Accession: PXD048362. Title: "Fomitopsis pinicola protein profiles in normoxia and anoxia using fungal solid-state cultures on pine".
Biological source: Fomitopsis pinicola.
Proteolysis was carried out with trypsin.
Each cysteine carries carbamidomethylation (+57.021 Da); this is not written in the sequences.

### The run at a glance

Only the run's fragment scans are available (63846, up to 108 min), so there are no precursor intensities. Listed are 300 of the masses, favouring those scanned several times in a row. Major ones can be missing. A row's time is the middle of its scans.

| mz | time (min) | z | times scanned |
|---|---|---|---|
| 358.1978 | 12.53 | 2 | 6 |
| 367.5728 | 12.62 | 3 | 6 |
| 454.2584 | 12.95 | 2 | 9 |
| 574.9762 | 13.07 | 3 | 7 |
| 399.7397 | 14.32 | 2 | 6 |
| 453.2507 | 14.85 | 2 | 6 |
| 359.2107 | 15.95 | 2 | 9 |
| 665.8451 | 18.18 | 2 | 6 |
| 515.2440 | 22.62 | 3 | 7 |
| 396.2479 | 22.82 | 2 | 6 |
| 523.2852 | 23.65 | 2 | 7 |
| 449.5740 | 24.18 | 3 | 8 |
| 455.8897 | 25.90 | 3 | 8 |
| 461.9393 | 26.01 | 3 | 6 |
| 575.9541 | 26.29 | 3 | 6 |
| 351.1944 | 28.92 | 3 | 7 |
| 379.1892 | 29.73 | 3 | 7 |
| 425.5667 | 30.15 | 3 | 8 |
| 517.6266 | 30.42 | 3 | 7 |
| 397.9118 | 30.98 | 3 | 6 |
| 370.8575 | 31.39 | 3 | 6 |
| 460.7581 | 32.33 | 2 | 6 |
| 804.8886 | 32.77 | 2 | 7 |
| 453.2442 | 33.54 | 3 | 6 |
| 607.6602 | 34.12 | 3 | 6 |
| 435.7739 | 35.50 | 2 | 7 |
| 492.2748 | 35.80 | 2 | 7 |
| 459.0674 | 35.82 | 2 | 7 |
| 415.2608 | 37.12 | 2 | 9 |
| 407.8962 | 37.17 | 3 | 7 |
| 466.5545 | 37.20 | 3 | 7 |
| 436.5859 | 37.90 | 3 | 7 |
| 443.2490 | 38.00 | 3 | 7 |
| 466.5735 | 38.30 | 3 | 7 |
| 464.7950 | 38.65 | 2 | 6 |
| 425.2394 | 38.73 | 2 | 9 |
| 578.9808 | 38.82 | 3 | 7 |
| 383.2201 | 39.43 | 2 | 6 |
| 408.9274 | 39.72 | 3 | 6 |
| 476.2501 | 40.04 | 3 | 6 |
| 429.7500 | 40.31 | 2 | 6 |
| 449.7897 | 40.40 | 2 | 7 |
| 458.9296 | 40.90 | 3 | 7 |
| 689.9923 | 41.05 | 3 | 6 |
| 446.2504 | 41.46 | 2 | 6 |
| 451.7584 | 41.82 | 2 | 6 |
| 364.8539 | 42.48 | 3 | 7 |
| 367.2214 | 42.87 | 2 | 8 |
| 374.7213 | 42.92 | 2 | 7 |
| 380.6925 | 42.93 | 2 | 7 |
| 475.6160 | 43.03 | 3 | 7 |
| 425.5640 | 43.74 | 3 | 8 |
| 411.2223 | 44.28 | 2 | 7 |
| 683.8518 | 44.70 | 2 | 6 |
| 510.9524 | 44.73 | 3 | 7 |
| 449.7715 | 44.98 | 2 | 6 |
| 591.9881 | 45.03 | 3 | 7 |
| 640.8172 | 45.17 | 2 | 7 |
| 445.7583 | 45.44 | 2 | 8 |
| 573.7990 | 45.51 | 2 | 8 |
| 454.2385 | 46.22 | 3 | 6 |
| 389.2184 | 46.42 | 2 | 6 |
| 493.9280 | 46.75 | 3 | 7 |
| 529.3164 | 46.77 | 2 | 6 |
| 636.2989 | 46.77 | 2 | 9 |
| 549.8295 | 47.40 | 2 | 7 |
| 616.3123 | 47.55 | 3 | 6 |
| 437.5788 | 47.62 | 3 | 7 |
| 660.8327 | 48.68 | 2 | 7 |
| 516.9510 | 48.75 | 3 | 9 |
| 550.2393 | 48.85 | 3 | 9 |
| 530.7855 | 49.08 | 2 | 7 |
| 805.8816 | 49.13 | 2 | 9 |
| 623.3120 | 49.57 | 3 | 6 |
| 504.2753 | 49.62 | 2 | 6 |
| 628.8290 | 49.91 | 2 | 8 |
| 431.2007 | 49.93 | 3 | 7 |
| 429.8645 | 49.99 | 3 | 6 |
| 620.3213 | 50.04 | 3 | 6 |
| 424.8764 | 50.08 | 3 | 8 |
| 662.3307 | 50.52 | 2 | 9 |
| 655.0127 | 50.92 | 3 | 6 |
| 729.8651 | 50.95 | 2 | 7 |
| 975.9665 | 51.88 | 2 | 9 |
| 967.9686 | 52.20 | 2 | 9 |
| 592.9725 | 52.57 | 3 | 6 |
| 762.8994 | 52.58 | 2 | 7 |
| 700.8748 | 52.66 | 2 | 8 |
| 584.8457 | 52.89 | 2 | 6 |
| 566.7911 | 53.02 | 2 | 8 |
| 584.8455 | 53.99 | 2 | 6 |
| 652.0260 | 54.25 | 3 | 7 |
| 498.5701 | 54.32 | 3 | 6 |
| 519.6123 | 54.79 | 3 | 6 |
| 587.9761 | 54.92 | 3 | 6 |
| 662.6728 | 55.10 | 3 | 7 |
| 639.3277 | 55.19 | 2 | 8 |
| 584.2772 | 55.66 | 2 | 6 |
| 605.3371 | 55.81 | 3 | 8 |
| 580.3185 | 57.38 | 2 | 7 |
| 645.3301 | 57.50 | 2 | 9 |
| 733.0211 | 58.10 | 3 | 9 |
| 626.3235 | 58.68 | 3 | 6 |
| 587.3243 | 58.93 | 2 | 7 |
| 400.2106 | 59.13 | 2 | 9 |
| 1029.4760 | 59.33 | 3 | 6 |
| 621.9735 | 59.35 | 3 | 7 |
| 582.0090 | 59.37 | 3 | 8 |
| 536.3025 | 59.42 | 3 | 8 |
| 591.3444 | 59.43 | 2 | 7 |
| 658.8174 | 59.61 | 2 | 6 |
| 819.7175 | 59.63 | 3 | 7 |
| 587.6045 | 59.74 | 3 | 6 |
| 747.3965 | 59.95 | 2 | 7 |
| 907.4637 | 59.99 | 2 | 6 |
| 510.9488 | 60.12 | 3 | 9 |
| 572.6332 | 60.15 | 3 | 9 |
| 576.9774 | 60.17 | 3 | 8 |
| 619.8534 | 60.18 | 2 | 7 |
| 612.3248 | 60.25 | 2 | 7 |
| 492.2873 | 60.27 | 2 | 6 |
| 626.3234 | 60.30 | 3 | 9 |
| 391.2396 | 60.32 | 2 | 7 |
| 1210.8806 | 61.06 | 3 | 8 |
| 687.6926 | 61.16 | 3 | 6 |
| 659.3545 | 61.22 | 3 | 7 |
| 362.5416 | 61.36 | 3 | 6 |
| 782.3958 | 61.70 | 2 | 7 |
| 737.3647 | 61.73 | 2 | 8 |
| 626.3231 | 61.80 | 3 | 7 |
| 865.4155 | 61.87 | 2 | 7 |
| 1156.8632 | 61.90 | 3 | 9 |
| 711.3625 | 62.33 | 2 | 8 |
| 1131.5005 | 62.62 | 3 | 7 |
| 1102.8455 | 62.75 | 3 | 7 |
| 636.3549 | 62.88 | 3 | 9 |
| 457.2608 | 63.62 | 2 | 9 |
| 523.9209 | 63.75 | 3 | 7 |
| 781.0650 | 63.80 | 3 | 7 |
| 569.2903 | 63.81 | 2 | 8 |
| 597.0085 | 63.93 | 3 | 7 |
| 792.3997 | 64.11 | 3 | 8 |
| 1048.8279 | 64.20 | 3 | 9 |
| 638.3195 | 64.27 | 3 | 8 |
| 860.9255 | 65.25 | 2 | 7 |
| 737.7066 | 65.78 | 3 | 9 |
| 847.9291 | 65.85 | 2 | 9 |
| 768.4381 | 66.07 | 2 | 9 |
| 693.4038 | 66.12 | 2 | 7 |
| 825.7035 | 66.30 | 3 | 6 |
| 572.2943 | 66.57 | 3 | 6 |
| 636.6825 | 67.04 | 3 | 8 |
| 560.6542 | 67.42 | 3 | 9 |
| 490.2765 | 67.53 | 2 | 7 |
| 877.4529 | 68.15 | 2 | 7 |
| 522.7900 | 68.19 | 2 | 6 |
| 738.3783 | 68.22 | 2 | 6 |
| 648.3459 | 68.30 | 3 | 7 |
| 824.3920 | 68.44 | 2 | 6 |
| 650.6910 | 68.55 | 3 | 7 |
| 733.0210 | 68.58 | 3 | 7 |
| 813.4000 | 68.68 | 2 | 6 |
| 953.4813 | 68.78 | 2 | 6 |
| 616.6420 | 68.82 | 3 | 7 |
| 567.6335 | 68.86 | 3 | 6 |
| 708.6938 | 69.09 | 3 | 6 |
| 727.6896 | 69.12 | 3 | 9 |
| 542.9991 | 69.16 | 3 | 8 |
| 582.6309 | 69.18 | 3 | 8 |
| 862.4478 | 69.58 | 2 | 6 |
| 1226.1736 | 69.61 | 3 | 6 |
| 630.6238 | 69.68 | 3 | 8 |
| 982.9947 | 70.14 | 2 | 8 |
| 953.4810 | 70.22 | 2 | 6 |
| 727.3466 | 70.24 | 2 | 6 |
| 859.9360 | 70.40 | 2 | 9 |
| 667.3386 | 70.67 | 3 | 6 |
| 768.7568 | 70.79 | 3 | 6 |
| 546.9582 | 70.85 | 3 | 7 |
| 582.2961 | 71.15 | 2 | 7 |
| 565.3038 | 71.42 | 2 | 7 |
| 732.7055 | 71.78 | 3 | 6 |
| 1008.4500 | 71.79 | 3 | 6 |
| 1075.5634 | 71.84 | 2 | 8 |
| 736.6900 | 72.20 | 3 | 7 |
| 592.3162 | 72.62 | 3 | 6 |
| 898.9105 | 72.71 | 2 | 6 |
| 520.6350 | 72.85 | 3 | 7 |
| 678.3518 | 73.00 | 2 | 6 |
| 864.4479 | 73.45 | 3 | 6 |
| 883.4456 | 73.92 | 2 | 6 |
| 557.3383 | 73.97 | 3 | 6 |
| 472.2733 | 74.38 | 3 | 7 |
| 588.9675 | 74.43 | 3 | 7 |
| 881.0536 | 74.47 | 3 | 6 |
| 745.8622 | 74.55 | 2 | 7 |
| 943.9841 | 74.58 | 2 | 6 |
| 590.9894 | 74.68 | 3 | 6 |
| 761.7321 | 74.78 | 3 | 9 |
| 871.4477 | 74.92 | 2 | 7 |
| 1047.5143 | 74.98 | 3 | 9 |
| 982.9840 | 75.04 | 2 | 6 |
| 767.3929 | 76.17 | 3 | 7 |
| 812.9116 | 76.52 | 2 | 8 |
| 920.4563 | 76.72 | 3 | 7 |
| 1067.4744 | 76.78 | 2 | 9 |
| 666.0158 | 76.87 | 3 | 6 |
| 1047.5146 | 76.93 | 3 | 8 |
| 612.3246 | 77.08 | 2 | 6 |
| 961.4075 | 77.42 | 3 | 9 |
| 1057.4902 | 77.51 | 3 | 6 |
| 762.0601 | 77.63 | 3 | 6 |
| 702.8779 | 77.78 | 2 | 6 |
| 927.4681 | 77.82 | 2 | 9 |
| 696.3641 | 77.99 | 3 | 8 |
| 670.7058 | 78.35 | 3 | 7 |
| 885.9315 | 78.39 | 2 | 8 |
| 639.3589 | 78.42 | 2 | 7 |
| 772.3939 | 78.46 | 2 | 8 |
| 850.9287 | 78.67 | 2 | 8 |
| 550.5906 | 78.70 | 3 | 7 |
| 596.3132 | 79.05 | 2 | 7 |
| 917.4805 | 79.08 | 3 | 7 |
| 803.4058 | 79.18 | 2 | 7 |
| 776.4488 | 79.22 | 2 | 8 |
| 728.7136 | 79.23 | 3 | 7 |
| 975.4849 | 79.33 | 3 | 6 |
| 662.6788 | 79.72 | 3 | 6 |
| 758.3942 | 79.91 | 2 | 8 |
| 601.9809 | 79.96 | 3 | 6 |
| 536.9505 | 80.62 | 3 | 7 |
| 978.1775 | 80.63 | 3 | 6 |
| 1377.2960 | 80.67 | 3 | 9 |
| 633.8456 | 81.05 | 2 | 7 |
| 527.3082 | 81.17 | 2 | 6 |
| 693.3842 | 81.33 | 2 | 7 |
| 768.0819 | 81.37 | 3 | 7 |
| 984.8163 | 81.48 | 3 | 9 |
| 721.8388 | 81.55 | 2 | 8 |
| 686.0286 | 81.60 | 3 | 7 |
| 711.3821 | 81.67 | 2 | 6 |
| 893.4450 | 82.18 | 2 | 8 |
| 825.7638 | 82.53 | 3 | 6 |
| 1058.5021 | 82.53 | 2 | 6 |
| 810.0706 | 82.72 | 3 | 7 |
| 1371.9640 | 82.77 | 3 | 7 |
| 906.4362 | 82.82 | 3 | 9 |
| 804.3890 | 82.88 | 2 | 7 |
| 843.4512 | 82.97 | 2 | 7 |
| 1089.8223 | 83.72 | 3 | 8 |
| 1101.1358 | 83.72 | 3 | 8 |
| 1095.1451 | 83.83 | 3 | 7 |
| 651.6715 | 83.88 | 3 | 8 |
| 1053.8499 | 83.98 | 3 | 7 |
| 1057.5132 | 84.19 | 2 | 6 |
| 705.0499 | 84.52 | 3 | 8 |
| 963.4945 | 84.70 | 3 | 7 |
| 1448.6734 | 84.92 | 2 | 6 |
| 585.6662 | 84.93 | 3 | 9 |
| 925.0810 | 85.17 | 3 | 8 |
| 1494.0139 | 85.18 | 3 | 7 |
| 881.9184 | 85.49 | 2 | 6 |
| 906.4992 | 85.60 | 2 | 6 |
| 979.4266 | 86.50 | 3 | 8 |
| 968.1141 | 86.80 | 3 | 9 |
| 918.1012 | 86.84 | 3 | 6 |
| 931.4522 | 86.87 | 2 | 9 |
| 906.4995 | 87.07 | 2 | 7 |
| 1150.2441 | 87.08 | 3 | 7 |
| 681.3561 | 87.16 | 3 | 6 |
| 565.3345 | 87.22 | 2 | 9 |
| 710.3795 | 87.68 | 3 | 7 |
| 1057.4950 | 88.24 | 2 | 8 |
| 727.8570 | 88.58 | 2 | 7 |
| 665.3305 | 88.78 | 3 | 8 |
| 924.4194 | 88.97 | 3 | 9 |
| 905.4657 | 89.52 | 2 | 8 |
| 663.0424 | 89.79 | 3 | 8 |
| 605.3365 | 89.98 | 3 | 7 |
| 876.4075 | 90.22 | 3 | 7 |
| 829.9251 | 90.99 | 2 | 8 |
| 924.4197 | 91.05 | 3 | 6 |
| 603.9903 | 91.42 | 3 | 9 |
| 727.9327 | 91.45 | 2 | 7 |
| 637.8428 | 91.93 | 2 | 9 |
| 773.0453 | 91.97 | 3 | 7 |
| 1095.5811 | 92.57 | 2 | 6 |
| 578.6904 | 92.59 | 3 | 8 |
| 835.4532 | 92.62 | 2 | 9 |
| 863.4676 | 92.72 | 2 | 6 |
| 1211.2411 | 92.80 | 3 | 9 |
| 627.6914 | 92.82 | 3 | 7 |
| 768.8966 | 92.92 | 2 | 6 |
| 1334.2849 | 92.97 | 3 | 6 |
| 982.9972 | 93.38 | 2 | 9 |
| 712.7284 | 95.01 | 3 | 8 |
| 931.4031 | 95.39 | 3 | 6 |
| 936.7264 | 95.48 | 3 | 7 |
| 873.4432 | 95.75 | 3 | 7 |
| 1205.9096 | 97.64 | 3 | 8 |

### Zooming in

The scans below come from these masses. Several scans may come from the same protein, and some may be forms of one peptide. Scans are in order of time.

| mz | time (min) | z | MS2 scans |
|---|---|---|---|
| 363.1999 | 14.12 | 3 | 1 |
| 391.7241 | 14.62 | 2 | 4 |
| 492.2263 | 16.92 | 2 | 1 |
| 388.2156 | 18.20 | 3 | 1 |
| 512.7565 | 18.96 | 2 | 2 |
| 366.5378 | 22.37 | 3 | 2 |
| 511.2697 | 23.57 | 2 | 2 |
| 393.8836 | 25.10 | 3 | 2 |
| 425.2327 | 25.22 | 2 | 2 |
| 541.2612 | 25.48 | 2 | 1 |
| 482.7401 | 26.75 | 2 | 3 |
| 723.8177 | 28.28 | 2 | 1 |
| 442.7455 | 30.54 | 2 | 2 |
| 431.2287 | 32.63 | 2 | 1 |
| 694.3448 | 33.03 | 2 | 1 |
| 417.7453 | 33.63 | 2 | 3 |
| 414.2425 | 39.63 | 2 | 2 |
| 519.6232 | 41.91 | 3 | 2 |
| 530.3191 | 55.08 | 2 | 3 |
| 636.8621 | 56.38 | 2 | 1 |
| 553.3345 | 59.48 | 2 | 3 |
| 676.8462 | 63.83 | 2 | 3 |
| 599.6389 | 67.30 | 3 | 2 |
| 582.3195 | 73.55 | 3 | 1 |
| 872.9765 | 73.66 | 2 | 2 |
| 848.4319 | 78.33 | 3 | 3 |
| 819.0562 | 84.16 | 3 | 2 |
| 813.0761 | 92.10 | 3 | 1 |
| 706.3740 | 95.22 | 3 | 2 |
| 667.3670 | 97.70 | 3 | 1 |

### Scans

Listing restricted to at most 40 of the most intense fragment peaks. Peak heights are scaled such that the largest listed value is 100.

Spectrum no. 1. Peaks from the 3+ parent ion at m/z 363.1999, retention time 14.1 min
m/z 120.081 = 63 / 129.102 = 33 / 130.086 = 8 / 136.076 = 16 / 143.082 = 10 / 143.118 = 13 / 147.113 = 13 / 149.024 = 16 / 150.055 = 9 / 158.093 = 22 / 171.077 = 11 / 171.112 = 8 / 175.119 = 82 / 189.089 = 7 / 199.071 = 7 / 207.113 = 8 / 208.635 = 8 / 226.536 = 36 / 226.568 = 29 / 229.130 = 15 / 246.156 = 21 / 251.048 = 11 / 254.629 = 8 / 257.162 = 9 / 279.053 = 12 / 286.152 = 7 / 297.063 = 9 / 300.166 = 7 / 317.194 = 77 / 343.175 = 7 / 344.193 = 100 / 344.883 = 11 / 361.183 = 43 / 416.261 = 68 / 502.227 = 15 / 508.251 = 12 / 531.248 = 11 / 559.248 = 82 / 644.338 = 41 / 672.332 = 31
Shortlist:
  TRDEGIVAAR 99%
Labelled peaks: {"int. AA": 143.082, "int. GI-CO": 143.118, "y1-NH3": 158.093, "int. GI": 171.112, "y1": 175.119, "y4++": 208.635, "y2-NH3": 229.130, "y2": 246.156, "y3-NH3": 300.166, "y3": 317.194, "y4": 416.261, "b4": 502.227, "b5": 559.248, "a6": 644.338, "b6": 672.332}

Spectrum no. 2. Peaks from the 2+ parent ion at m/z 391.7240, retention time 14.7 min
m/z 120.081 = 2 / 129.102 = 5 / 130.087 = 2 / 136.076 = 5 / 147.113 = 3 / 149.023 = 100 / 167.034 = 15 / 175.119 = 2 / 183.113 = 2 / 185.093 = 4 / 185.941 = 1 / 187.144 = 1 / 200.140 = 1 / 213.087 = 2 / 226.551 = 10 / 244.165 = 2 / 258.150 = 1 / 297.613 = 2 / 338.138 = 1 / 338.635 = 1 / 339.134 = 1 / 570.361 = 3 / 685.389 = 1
Shortlist: no reliable match

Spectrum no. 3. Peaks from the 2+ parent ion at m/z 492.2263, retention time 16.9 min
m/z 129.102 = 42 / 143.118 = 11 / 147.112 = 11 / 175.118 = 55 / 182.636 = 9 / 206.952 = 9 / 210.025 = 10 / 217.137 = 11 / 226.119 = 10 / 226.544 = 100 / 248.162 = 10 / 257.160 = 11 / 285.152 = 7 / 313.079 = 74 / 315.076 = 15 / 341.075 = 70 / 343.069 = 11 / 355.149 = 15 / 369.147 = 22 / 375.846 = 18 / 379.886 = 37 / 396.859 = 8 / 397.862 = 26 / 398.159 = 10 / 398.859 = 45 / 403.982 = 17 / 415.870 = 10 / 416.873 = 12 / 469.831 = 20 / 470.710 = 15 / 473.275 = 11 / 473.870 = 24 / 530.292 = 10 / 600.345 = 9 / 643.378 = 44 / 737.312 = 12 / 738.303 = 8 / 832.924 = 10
Shortlist: none found

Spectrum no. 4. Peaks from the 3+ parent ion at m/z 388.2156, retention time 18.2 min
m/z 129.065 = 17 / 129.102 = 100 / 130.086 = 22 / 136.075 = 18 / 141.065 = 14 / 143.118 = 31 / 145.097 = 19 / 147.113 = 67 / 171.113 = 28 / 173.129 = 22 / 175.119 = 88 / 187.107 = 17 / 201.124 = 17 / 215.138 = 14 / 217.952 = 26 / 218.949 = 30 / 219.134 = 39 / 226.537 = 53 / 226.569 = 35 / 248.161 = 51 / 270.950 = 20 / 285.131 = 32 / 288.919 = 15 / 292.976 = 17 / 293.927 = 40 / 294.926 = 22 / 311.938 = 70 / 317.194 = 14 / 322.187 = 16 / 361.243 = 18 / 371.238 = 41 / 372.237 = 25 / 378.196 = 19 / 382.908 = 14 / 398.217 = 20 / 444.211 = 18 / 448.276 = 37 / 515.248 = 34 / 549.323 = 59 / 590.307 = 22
Shortlist:
  AKEDAVTSLTK 99%
Labelled peaks: {"y1-H2O": 129.102, "y1-NH3": 130.086, "y1": 147.113, "y2": 248.161, "y3": 361.243, "b4": 444.211, "y4": 448.276, "b5": 515.248, "y5": 549.323}

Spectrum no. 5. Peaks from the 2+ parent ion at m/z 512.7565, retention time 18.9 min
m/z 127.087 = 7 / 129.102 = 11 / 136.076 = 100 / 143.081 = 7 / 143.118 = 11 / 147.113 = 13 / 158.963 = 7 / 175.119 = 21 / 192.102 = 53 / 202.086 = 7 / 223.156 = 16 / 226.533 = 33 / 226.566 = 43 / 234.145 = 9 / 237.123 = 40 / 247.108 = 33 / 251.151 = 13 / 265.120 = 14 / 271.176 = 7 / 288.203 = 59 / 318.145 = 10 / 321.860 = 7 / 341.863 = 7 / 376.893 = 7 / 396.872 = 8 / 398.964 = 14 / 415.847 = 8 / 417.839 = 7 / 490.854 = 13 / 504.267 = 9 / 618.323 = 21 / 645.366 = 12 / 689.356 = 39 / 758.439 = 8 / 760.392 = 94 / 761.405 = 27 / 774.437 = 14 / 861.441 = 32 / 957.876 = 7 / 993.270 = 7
Shortlist:
  YTAANTDIR 99%
Labelled peaks: {"imm. Y": 136.076, "int. AA": 143.081, "y1": 175.119, "a2": 237.123, "b2-H2O": 247.108, "b2": 265.120, "y2-NH3": 271.176, "y2": 288.203, "b3-H2O": 318.145, "y5": 618.323, "y6": 689.356, "y7": 760.392, "y8": 861.441}

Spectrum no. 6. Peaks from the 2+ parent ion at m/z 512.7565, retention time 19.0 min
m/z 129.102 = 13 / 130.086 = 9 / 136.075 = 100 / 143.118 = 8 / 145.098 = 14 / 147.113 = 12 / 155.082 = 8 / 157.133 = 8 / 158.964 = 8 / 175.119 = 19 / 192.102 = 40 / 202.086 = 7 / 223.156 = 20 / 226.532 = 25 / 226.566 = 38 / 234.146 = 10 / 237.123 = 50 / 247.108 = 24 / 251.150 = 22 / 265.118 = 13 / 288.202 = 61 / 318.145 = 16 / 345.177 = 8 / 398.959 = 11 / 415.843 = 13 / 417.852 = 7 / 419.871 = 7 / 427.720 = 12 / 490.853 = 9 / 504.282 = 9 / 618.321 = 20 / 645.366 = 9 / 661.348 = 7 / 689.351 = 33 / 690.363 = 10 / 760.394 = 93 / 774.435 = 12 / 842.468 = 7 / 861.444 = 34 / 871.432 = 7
The same precursor as scan 5 and at about the same time. Recurring here: that scan's b2, y1, y2, y5, y6, y7 and y8.
Shortlist:
  YTAANTDIR 99%
Labelled peaks: {"imm. Y": 136.075, "y1": 175.119, "a2": 237.123, "b2-H2O": 247.108, "b2": 265.118, "y2": 288.202, "b3-H2O": 318.145, "y6++": 345.177, "y4": 504.282, "y5": 618.321, "y6": 689.351, "y7": 760.394, "y8": 861.444}

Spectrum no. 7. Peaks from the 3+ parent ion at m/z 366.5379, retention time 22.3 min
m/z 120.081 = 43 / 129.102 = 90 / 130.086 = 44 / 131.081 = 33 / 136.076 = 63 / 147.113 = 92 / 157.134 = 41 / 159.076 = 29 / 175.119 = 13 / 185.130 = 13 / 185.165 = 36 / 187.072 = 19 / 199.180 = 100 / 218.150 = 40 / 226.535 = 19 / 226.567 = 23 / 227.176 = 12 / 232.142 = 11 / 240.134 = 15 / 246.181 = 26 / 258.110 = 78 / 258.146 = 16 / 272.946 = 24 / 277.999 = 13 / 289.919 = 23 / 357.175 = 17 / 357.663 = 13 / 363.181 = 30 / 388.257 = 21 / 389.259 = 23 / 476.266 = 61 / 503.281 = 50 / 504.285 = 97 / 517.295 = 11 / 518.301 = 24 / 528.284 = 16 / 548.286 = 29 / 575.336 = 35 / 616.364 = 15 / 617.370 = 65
Shortlist:
  AQKELYFAK 90%
Labelled peaks: {"imm. F": 120.081, "y1-H2O": 129.102, "y1-NH3": 130.086, "imm. Y": 136.076, "y1": 147.113, "y2": 218.150, "y4": 528.284}

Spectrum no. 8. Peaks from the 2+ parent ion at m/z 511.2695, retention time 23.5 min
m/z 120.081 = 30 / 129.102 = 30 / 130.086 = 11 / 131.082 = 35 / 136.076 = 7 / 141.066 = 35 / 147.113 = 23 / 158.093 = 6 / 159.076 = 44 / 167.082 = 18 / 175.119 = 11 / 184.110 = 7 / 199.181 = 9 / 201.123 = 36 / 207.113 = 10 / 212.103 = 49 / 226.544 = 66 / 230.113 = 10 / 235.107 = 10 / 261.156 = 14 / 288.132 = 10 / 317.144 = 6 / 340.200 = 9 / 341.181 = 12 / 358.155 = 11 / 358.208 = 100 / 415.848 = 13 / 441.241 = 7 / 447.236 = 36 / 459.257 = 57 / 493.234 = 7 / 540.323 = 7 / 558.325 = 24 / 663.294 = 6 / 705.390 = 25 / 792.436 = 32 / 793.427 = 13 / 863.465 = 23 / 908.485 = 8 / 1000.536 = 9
Shortlist:
  GTASFVTPNK 99%
Labelled peaks: {"imm. F": 120.081, "y1-H2O": 129.102, "y1-NH3": 130.086, "a2": 131.082, "b2-H2O": 141.066, "y1": 147.113, "b2": 159.076, "int. VT": 201.123, "int. SF-CO": 207.113, "b3-H2O": 212.103, "b3": 230.113, "int. SF": 235.107, "y2": 261.156, "b4": 317.144, "y3-H2O": 340.200, "y3-NH3": 341.181, "y3": 358.208, "y4-H2O": 441.241, "y4": 459.257, "y5-H2O": 540.323, "y5": 558.325, "y6": 705.390, "y7": 792.436, "y8": 863.465}

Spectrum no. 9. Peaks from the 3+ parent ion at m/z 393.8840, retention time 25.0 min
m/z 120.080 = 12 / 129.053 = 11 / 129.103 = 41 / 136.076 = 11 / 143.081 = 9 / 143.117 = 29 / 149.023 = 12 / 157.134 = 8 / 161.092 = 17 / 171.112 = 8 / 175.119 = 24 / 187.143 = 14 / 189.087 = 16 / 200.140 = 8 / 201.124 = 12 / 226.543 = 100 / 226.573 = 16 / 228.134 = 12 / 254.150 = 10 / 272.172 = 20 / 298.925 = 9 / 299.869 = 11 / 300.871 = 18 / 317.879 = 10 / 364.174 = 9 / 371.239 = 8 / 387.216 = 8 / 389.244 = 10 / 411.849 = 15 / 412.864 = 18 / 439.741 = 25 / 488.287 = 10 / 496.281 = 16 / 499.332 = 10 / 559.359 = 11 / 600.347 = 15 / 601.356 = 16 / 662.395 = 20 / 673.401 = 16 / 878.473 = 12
Shortlist:
  STLSEYKVPR 99%
Labelled peaks: {"imm. Y": 136.076, "a2": 161.092, "y1": 175.119, "b2": 189.087, "y2": 272.172, "y3": 371.239, "y6-H2O++": 387.216, "y7++": 439.741, "int. YKVP": 488.287, "y8++": 496.281, "y4": 499.332, "y5": 662.395, "y7": 878.473}

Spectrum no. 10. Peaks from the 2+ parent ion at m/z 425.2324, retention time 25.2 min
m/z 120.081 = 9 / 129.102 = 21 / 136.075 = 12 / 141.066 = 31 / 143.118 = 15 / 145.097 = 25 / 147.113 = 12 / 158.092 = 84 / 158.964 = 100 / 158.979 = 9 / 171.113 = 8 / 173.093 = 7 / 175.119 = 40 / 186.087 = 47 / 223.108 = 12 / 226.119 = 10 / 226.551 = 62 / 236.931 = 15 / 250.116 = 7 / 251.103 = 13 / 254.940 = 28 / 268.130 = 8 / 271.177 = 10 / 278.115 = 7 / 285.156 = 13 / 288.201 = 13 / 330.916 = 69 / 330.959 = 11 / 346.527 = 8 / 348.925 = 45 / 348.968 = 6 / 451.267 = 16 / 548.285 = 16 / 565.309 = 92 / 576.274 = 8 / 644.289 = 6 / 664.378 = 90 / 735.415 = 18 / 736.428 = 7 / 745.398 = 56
Shortlist:
  NAVNYLR 99%
Labelled peaks: {"imm. Y": 136.075, "int. AV-CO": 143.118, "a2": 158.092, "int. AV": 171.113, "y1": 175.119, "b2": 186.087, "b3-NH3": 268.130, "y2-NH3": 271.177, "int. NY": 278.115, "b3": 285.156, "y2": 288.201, "y3": 451.267, "y4-NH3": 548.285, "y4": 565.309, "y5": 664.378, "y6": 735.415}

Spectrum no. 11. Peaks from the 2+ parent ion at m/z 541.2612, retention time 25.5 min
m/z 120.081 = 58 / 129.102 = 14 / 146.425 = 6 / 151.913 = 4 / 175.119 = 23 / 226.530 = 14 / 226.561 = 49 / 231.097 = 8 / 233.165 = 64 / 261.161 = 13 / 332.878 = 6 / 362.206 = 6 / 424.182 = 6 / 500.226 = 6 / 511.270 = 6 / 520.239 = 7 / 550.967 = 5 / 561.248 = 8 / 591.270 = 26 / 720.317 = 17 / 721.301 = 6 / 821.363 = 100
Shortlist:
  FITEAETDR 99%
Labelled peaks: {"imm. F": 120.081, "y1": 175.119, "int. TE": 231.097, "a2": 233.165, "b2": 261.161, "b3": 362.206, "y4": 520.239, "y5": 591.270, "y6": 720.317, "y7": 821.363}

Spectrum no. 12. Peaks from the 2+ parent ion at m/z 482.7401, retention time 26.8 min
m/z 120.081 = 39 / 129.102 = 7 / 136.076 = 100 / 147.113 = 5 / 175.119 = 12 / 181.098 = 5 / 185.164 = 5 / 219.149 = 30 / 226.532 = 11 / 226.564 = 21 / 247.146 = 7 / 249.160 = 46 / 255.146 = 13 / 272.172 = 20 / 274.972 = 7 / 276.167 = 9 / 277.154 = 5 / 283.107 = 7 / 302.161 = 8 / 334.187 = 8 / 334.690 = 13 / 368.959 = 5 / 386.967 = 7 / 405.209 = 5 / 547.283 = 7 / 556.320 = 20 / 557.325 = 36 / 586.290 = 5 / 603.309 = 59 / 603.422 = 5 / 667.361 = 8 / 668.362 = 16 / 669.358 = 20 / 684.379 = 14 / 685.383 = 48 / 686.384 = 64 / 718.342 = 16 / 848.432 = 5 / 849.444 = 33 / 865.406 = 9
Shortlist:
  VFDPTETR 99%
Labelled peaks: {"imm. F": 120.081, "y1": 175.119, "a2": 219.149, "b2": 247.146, "y2": 276.167, "y5++": 302.161, "y3": 405.209, "y5-NH3": 586.290, "y5": 603.309, "y6": 718.342, "y7": 865.406}

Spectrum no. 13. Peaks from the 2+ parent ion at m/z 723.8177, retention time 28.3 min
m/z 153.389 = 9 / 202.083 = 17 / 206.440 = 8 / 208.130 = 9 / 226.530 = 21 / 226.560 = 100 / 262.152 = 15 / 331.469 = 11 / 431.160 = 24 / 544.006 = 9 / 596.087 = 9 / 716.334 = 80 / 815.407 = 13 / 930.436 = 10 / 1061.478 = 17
Shortlist:
  SNPSMDVPGANDSR 90%
Labelled peaks: {"b2": 202.083, "y2": 262.152, "int. PSMD": 431.160, "y7": 716.334, "y8": 815.407, "y9": 930.436, "y10": 1061.478}

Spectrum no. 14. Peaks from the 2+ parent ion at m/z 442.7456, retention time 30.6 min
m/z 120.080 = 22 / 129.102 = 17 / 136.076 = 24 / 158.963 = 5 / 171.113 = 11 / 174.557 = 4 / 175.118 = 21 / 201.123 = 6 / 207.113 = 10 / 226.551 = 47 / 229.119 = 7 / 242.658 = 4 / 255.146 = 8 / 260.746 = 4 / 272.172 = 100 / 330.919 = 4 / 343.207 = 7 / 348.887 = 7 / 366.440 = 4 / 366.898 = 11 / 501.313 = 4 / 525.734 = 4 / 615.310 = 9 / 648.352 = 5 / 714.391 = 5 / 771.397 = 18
Shortlist:
  IGVEVDPR 99%
Labelled peaks: {"b2": 171.113, "y1": 175.118, "int. VE-CO": 201.123, "int. VE": 229.119, "y2-NH3": 255.146, "y2": 272.172, "y5": 615.310, "y6": 714.391, "y7": 771.397}

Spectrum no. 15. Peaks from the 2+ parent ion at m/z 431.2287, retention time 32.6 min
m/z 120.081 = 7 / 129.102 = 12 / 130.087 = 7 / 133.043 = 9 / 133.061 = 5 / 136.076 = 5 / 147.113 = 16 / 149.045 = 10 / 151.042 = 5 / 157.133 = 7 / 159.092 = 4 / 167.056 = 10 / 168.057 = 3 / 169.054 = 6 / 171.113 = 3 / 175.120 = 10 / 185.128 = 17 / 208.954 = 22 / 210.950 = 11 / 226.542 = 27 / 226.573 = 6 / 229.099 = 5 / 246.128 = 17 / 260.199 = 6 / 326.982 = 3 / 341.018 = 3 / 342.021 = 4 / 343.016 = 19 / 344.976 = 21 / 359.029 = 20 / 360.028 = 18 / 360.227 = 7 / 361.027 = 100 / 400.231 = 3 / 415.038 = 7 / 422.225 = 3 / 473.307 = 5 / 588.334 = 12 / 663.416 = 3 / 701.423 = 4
Shortlist:
  CLDIGGVK 99%
Labelled peaks: {"y1-H2O": 129.102, "y1-NH3": 130.087, "a1": 133.043, "y1": 147.113, "a2": 246.128, "y4": 360.227, "parent-H2O++": 422.225, "y5": 473.307, "y6": 588.334, "y7": 701.423}

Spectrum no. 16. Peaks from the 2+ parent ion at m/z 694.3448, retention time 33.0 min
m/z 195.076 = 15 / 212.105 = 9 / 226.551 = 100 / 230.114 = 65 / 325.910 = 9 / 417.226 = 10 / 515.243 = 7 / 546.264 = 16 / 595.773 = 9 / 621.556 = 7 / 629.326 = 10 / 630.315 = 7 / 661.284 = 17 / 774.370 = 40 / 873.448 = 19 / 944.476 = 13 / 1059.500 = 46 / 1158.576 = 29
Shortlist:
  TQVDAVIDENQR 99%
Labelled peaks: {"b2-H2O": 212.105, "b2": 230.114, "y3": 417.226, "b5": 515.243, "y4": 546.264, "y5": 661.284, "y6": 774.370, "y7": 873.448, "y8": 944.476, "y9": 1059.500, "y10": 1158.576}

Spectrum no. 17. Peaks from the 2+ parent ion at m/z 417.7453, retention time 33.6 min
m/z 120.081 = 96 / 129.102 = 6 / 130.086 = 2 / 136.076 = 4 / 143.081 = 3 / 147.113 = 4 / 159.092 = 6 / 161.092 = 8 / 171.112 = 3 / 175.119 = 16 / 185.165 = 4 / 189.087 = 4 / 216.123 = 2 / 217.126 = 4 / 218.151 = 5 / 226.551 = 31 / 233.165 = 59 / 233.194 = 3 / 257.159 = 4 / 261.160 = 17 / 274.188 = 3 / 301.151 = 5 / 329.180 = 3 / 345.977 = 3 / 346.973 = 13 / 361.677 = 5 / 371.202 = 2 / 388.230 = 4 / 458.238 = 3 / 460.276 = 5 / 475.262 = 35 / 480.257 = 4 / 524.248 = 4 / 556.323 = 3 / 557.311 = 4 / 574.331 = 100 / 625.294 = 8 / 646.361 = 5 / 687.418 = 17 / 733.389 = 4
Shortlist:
  FLVSNVR 99%
Labelled peaks: {"imm. F": 120.081, "y1": 175.119, "a2": 233.165, "y2-NH3": 257.159, "b2": 261.160, "y2": 274.188, "int. VSN": 301.151, "y3-NH3": 371.202, "y3": 388.230, "y4-NH3": 458.238, "y4": 475.262, "y5-H2O": 556.323, "y5": 574.331, "y6": 687.418}

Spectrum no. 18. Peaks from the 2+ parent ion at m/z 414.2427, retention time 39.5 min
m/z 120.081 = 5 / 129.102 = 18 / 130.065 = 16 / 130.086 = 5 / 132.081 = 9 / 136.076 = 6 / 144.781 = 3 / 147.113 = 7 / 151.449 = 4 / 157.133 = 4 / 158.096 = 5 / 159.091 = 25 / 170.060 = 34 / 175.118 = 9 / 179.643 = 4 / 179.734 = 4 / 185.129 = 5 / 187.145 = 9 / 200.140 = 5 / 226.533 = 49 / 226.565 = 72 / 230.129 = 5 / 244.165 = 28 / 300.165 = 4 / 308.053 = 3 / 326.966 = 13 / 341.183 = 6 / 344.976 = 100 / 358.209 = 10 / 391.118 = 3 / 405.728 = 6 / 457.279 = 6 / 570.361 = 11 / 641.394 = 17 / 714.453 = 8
Shortlist:
  WAIVNPK 99%
Labelled peaks: {"y1-H2O": 129.102, "y1-NH3": 130.086, "y1": 147.113, "imm. W": 159.091, "a2": 230.129, "y2": 244.165, "y3-NH3": 341.183, "y3": 358.209, "parent-NH3++": 405.728, "y4": 457.279, "y5": 570.361, "y6": 641.394}

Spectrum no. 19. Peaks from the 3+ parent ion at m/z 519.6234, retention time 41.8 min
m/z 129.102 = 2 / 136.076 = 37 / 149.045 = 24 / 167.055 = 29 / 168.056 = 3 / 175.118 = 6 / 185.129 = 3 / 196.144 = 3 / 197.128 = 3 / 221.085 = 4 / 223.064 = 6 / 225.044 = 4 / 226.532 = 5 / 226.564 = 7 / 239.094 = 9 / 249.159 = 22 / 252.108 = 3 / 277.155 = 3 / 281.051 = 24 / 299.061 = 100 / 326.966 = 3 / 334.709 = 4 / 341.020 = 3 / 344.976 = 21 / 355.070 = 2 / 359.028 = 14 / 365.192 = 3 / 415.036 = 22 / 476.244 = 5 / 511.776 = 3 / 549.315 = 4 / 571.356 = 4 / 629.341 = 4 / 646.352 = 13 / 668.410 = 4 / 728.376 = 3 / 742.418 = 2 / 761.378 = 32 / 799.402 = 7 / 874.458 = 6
Shortlist:
  NHLLAPENPPSVIR 90%
Labelled peaks: {"y1": 175.118, "b2": 252.108, "y6++": 334.709, "b3": 365.192, "b5": 549.315, "y5": 571.356, "b6-NH3": 629.341, "y6": 668.410}
Further peaks fit a co-eluting peptide: YLDGLTAER [z=2] - b2 277.155, y4 476.244, y6 646.352, y7 761.378, y8 874.458

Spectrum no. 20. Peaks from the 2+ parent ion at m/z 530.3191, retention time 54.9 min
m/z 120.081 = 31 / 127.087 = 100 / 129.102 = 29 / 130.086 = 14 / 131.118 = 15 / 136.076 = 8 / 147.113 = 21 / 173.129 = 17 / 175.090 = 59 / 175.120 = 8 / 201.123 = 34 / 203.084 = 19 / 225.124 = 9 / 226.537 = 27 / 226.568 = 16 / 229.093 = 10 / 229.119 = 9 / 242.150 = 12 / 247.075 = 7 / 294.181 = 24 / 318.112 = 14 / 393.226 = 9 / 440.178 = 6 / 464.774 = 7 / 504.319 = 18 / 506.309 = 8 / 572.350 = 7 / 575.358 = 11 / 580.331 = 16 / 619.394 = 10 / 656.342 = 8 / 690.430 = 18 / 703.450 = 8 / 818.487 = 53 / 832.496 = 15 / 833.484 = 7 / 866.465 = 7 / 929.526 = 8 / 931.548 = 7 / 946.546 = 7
Shortlist:
  IQQALLFAR 99%
Labelled peaks: {"imm. F": 120.081, "y1": 175.120, "b2-NH3": 225.124, "b2": 242.150, "y3": 393.226, "y4": 506.309, "y5": 619.394, "y6": 690.430, "y7": 818.487, "y8-NH3": 929.526, "y8": 946.546}
Further peaks fit a co-eluting peptide: AMDLGGNVEKAPIFK [z=3] - y1 147.113, b2 203.084, y2 294.181, b3 318.112, y4 504.319, y5 575.358, y6 703.450, y7 832.496

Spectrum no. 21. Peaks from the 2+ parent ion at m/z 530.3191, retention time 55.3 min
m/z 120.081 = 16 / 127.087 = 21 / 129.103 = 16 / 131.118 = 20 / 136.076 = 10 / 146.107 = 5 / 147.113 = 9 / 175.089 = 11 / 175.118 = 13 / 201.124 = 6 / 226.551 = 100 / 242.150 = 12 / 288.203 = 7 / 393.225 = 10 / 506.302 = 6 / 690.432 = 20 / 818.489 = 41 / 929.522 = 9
Same precursor as scan 20 and at about the same time. Recurring here: scan 20's b2, y1, y3, y6 and y7.
Shortlist:
  IQQALLFAR 99%
Labelled peaks: {"imm. F": 120.081, "y1": 175.118, "b2": 242.150, "y3": 393.225, "y6": 690.432, "y7": 818.489, "y8-NH3": 929.522}

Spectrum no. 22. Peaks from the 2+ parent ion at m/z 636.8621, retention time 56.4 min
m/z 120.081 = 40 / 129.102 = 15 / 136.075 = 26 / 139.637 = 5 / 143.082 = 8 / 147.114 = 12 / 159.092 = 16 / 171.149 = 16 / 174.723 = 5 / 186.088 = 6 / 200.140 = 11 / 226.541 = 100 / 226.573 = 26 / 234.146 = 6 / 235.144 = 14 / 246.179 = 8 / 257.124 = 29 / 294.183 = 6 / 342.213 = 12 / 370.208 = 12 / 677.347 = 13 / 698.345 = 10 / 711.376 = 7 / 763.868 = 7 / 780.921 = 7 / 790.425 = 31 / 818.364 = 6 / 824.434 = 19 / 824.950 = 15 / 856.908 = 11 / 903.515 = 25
Shortlist:
  AANILLSATGDVK 99%
Labelled peaks: {"y1-H2O": 129.102, "b2": 143.082, "y1": 147.114, "y2": 246.179, "b3": 257.124, "a4": 342.213, "b4": 370.208, "y7": 677.347, "y8": 790.425, "y9": 903.515}

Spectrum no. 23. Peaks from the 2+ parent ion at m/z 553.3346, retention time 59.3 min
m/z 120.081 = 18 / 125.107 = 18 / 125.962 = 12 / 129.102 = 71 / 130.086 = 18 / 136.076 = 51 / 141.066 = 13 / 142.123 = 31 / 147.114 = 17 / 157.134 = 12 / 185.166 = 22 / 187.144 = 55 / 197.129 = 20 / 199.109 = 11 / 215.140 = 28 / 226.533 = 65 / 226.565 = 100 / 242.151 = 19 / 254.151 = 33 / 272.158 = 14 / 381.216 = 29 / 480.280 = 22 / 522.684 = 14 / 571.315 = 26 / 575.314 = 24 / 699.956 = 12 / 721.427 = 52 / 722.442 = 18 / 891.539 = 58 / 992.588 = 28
Shortlist:
  LTGILQVYAK 99%
Labelled peaks: {"y1-H2O": 129.102, "y1-NH3": 130.086, "imm. Y": 136.076, "y1": 147.114, "a2": 187.144, "b2-H2O": 197.129, "b2": 215.140, "int. LQ": 242.151, "b3-H2O": 254.151, "b3": 272.158, "y3": 381.216, "y4": 480.280, "y6": 721.427, "y8": 891.539, "y9": 992.588}

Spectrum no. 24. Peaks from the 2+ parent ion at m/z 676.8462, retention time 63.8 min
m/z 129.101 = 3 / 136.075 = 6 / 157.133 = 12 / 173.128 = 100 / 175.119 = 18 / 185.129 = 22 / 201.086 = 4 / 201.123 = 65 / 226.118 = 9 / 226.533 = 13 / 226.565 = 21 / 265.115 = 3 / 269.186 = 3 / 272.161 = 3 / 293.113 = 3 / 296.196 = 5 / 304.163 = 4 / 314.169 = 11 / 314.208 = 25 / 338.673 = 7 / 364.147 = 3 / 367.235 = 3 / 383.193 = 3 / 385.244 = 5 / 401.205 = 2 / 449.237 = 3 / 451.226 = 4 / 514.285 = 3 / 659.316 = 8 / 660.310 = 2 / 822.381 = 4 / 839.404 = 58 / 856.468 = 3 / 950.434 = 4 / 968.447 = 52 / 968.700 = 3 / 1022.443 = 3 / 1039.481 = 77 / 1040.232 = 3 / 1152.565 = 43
Shortlist:
  SILAEYPQFER 99%
Labelled peaks: {"imm. Y": 136.075, "int. LA-CO": 157.133, "a2": 173.128, "y1": 175.119, "int. LA": 185.129, "int. AE": 201.086, "b2": 201.123, "int. PQ": 226.118, "int. EY": 293.113, "b3-H2O": 296.196, "y2": 304.163, "int. LAE": 314.169, "b3": 314.208, "y5++": 338.673, "int. AEY": 364.147, "b4-H2O": 367.235, "b4": 385.244, "y3": 451.226, "b5": 514.285, "y5-NH3": 659.316, "y6-NH3": 822.381, "y6": 839.404, "y7-H2O": 950.434, "y7": 968.447, "y8": 1039.481, "y9": 1152.565}

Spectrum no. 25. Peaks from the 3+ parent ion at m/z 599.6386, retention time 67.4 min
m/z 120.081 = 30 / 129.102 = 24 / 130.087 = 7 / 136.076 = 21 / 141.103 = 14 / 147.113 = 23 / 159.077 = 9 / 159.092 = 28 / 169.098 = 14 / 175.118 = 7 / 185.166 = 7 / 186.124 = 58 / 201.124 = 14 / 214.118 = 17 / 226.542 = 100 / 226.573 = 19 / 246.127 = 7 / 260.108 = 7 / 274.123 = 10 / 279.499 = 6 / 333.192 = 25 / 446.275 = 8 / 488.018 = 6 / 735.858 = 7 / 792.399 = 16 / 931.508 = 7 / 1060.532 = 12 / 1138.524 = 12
Shortlist:
  NVICIHEEDAGLLWK 90%
Labelled peaks: {"y1-H2O": 129.102, "y1-NH3": 130.087, "y1": 147.113, "imm. W": 159.092, "a2": 186.124, "b2": 214.118, "y2": 333.192, "y3": 446.275, "y12++": 735.858, "y13++": 792.399, "y9": 1060.532}

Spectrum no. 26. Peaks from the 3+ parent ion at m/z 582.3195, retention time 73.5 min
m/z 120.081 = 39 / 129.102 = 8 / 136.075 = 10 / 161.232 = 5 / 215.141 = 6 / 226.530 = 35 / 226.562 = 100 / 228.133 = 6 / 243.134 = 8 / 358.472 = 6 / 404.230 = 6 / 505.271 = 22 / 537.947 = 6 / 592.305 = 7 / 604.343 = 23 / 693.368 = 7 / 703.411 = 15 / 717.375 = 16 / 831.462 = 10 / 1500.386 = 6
Shortlist:
  GTIEIVSDVQVVTAGTR 90%
Labelled peaks: {"y4": 404.230, "y5": 505.271, "y6": 604.343, "y7": 703.411, "y8": 831.462}

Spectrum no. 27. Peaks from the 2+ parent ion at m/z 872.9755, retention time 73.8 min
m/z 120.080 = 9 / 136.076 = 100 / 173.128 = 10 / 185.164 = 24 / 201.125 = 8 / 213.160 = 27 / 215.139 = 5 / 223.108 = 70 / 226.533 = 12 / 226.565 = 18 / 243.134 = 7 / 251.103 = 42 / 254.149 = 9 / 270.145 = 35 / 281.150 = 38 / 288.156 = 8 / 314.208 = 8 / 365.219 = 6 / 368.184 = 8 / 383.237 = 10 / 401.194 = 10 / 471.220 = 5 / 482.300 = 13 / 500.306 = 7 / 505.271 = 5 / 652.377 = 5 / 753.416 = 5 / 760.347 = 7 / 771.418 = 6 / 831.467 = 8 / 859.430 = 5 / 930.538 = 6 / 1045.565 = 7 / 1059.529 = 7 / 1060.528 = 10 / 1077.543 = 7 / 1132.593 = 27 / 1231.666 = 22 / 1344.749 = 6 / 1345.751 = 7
Shortlist:
  GTIEIVSDVQVVTAGTR 90%
Labelled peaks: {"b3-H2O": 254.149, "y5": 505.271, "y8": 831.467, "y9": 930.538, "y10": 1045.565, "y11": 1132.593, "y12": 1231.666, "y13": 1344.749, "y13 iso1": 1345.751}
Further peaks fit a co-eluting peptide: VLTSVSTTSNSVTVSYV [z=2] - b2 213.160, y2 281.150, b3 314.208, y3 368.184, b5 500.306, b11 1077.543

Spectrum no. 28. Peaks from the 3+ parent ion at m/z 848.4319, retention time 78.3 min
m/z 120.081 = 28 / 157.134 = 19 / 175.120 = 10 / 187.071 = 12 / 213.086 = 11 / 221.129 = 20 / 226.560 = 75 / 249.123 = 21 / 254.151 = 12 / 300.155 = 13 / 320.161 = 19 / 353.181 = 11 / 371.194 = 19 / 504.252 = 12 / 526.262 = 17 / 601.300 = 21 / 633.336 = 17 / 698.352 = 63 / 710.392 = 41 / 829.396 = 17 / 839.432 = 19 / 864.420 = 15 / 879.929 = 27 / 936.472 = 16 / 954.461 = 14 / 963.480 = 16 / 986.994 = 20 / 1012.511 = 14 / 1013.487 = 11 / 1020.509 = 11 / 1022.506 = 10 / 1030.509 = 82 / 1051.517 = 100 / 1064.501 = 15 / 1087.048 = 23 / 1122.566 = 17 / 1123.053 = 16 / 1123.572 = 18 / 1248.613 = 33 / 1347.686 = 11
Shortlist:
  EGIAISTITYNDEGEVRPIFYR 90%
Labelled peaks: {"imm. F": 120.081, "y1": 175.120, "b2": 187.071, "b3": 300.155, "b4-H2O": 353.181, "b4": 371.194, "y10++": 633.336, "y13++": 829.396, "y14++": 879.929, "y15++": 936.472, "y16++": 986.994, "y17++": 1030.509, "y18++": 1087.048, "y19++": 1122.566}
Further peaks fit a co-eluting peptide: ALEDGHLGAVGLDVFPDEPQVNPR [z=3] - y6 710.392, y7 839.432, b9 864.420, y8 954.461, b11 1020.509, y9 1051.517, b14 1347.686

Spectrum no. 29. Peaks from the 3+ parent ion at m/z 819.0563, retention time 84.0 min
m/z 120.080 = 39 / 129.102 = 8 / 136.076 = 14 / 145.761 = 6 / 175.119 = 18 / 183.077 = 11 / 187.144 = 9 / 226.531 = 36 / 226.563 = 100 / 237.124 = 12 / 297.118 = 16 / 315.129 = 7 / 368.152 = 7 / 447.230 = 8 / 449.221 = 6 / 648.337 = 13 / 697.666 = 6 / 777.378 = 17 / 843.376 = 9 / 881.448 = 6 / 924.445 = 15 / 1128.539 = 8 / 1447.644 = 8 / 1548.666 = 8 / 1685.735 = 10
Shortlist:
  EANASAIIHTGDFGFFEASSLDR 90%
Labelled peaks: {"imm. F": 120.080, "y1": 175.119, "b2-H2O": 183.077, "y4-NH3++": 237.124, "b3-H2O": 297.118, "b3": 315.129, "b4-H2O": 368.152, "y6": 648.337, "y7": 777.378, "y15++": 843.376, "y8": 924.445, "y10": 1128.539, "y13": 1447.644, "y14": 1548.666, "y15": 1685.735}

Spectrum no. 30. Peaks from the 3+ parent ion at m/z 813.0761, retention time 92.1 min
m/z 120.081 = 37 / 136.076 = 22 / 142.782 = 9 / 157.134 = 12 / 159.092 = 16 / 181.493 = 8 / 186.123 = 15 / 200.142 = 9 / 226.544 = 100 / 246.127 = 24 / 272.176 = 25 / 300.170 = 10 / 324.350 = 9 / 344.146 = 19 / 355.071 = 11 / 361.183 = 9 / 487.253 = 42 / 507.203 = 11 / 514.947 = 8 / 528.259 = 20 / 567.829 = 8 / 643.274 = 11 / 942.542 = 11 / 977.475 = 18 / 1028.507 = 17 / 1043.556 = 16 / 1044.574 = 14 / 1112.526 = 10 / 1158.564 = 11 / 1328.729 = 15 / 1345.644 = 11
Shortlist: not identified

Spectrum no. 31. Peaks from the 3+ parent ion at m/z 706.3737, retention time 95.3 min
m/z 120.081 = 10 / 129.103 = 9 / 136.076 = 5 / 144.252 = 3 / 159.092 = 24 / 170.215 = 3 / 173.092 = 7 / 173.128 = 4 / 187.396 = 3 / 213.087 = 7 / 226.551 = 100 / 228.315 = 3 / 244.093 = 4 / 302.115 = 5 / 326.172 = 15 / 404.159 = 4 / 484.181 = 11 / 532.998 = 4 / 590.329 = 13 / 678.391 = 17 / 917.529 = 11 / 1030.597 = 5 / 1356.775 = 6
Shortlist:
  EAWDFLPDLIAQKPGAAFK 60%
Labelled peaks: {"imm. F": 120.081, "y1-H2O": 129.103, "imm. W": 159.092, "a2": 173.092, "int. LPD": 326.172, "b4-H2O": 484.181, "y6": 590.329, "y13++": 678.391, "y9": 917.529, "y10": 1030.597}

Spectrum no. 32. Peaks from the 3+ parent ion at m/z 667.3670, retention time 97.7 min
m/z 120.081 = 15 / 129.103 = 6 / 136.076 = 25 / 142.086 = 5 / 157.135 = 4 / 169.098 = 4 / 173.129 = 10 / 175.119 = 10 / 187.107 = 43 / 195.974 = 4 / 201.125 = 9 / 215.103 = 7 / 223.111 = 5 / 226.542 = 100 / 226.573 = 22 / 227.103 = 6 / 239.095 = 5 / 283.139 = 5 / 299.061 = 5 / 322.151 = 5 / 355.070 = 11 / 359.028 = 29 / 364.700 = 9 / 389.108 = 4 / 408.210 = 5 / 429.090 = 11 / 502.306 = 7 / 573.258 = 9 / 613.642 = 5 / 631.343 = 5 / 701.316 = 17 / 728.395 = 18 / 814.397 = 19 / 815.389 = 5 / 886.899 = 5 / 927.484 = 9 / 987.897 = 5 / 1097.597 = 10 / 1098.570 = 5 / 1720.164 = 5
Shortlist:
  SLEVYHFLGLLPEVVER 90%
Labelled peaks: {"imm. F": 120.081, "imm. Y": 136.076, "a2": 173.129, "y1": 175.119, "b2": 201.125, "y6++": 364.700, "y4": 502.306, "y5": 631.343, "y6": 728.395}

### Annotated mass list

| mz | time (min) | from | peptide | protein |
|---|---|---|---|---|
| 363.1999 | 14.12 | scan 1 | TRDEGIVAAR | Amine oxidase (S8EXF9) |
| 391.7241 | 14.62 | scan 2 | no label | - |
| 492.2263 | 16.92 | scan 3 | no label | - |
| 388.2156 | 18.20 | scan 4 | AKEDAVTSLTK | Dihydrolipoyl dehydrogenase (S8DJU4) |
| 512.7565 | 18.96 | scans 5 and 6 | YTAANTDIR | Amine oxidase (S8EXF9) |
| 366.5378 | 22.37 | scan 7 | AQKELYFAK | 60S acidic ribosomal protein P0 (S8DY94) |
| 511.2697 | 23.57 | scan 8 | GTASFVTPNK | Dihydrolipoyl dehydrogenase (S8DJU4) |
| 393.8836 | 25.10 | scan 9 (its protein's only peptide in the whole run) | STLSEYKVPR | Alcohol dehydrogenase IV (A0A165PII0) (rests on one peptide) |
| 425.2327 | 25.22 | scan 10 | NAVNYLR | Translocation protein SEC62 (S8F0F5) |
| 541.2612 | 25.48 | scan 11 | FITEAETDR | Dihydrolipoyl dehydrogenase (S8DJU4) |
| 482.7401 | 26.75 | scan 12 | VFDPTETR | DUF2433 domain-containing protein (S8F289) |
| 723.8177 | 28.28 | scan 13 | SNPSMDVPGANDSR | Amine oxidase (S8EXF9) |
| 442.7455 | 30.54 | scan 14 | IGVEVDPR | Dihydrolipoyl dehydrogenase (S8DJU4) |
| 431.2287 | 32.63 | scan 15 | CLDIGGVK | DUF2433 domain-containing protein (S8F289) |
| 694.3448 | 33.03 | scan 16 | TQVDAVIDENQR | DUF2433 domain-containing protein (S8F289) |
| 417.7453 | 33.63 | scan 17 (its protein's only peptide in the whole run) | FLVSNVR | 60S ribosomal protein L32 (A0A165UBC3) (rests on one peptide) |
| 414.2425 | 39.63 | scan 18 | WAIVNPK | Amine oxidase (S8EXF9) |
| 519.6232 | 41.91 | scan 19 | NHLLAPENPPSVIR | DUF2433 domain-containing protein (S8F289) |
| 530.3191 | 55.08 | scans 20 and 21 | IQQALLFAR | Amine oxidase (S8EXF9) |
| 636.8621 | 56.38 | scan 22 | AANILLSATGDVK | non-specific serine/threonine protein kinase (S8FQ35) |
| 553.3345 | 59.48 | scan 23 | LTGILQVYAK | Amine oxidase (S8EXF9) |
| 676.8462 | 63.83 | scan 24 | SILAEYPQFER | 60S acidic ribosomal protein P0 (S8DY94) |
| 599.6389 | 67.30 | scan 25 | NVICIHEEDAGLLWK | Amine oxidase (S8EXF9) |
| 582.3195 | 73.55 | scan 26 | GTIEIVSDVQVVTAGTR | 60S acidic ribosomal protein P0 (S8DY94) |
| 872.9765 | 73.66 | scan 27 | GTIEIVSDVQVVTAGTR | 60S acidic ribosomal protein P0 (S8DY94) |
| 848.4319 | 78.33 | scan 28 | EGIAISTITYNDEGEVRPIFYR | Amine oxidase (S8EXF9) |
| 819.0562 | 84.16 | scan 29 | EANASAIIHTGDFGFFEASSLDR | DUF2433 domain-containing protein (S8F289) |
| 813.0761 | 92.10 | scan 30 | no label | - |
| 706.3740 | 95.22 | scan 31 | EAWDFLPDLIAQKPGAAFK (uncertain) | Amine oxidase (S8EXF9), if the peptide is right |
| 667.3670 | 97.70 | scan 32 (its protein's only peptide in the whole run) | SLEVYHFLGLLPEVVER | FAD-binding domain-containing protein (S8FQ21) (rests on one peptide) |

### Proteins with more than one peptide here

- Scans 1, 5, 6, 13, 18, 20, 21, 23, 25 and 28: 8 peptides of Amine oxidase (FOMPIDRAFT_102040, S8EXF9, Fomitopsis schrenkii). These scans cover residues 47-55, 189-197, 337-358, 424-438, 487-496, 582-588, 614-623 and 715-728 of its 740 residues. Scan 31 may belong here too.
- Scans 4, 8, 11 and 14: 4 peptides of Dihydrolipoyl dehydrogenase (FOMPIDRAFT_1026419, S8DJU4, Fomitopsis schrenkii). These scans cover residues 121-131, 147-156, 323-330 and 437-445 of its 505 residues.
- Scans 7, 24, 26 and 27: 3 peptides of 60S acidic ribosomal protein P0 (FOMPIDRAFT_1025519, S8DY94, Fomitopsis schrenkii). These scans cover residues 6-14, 65-75 and 148-164 of its 315 residues.
- Scans 12, 15, 16, 19 and 29: 5 peptides of DUF2433 domain-containing protein (FOMPIDRAFT_1131613, S8F289, Fomitopsis schrenkii). These scans cover residues 59-81, 103-116, 177-184, 233-240 and 311-322 of its 713 residues.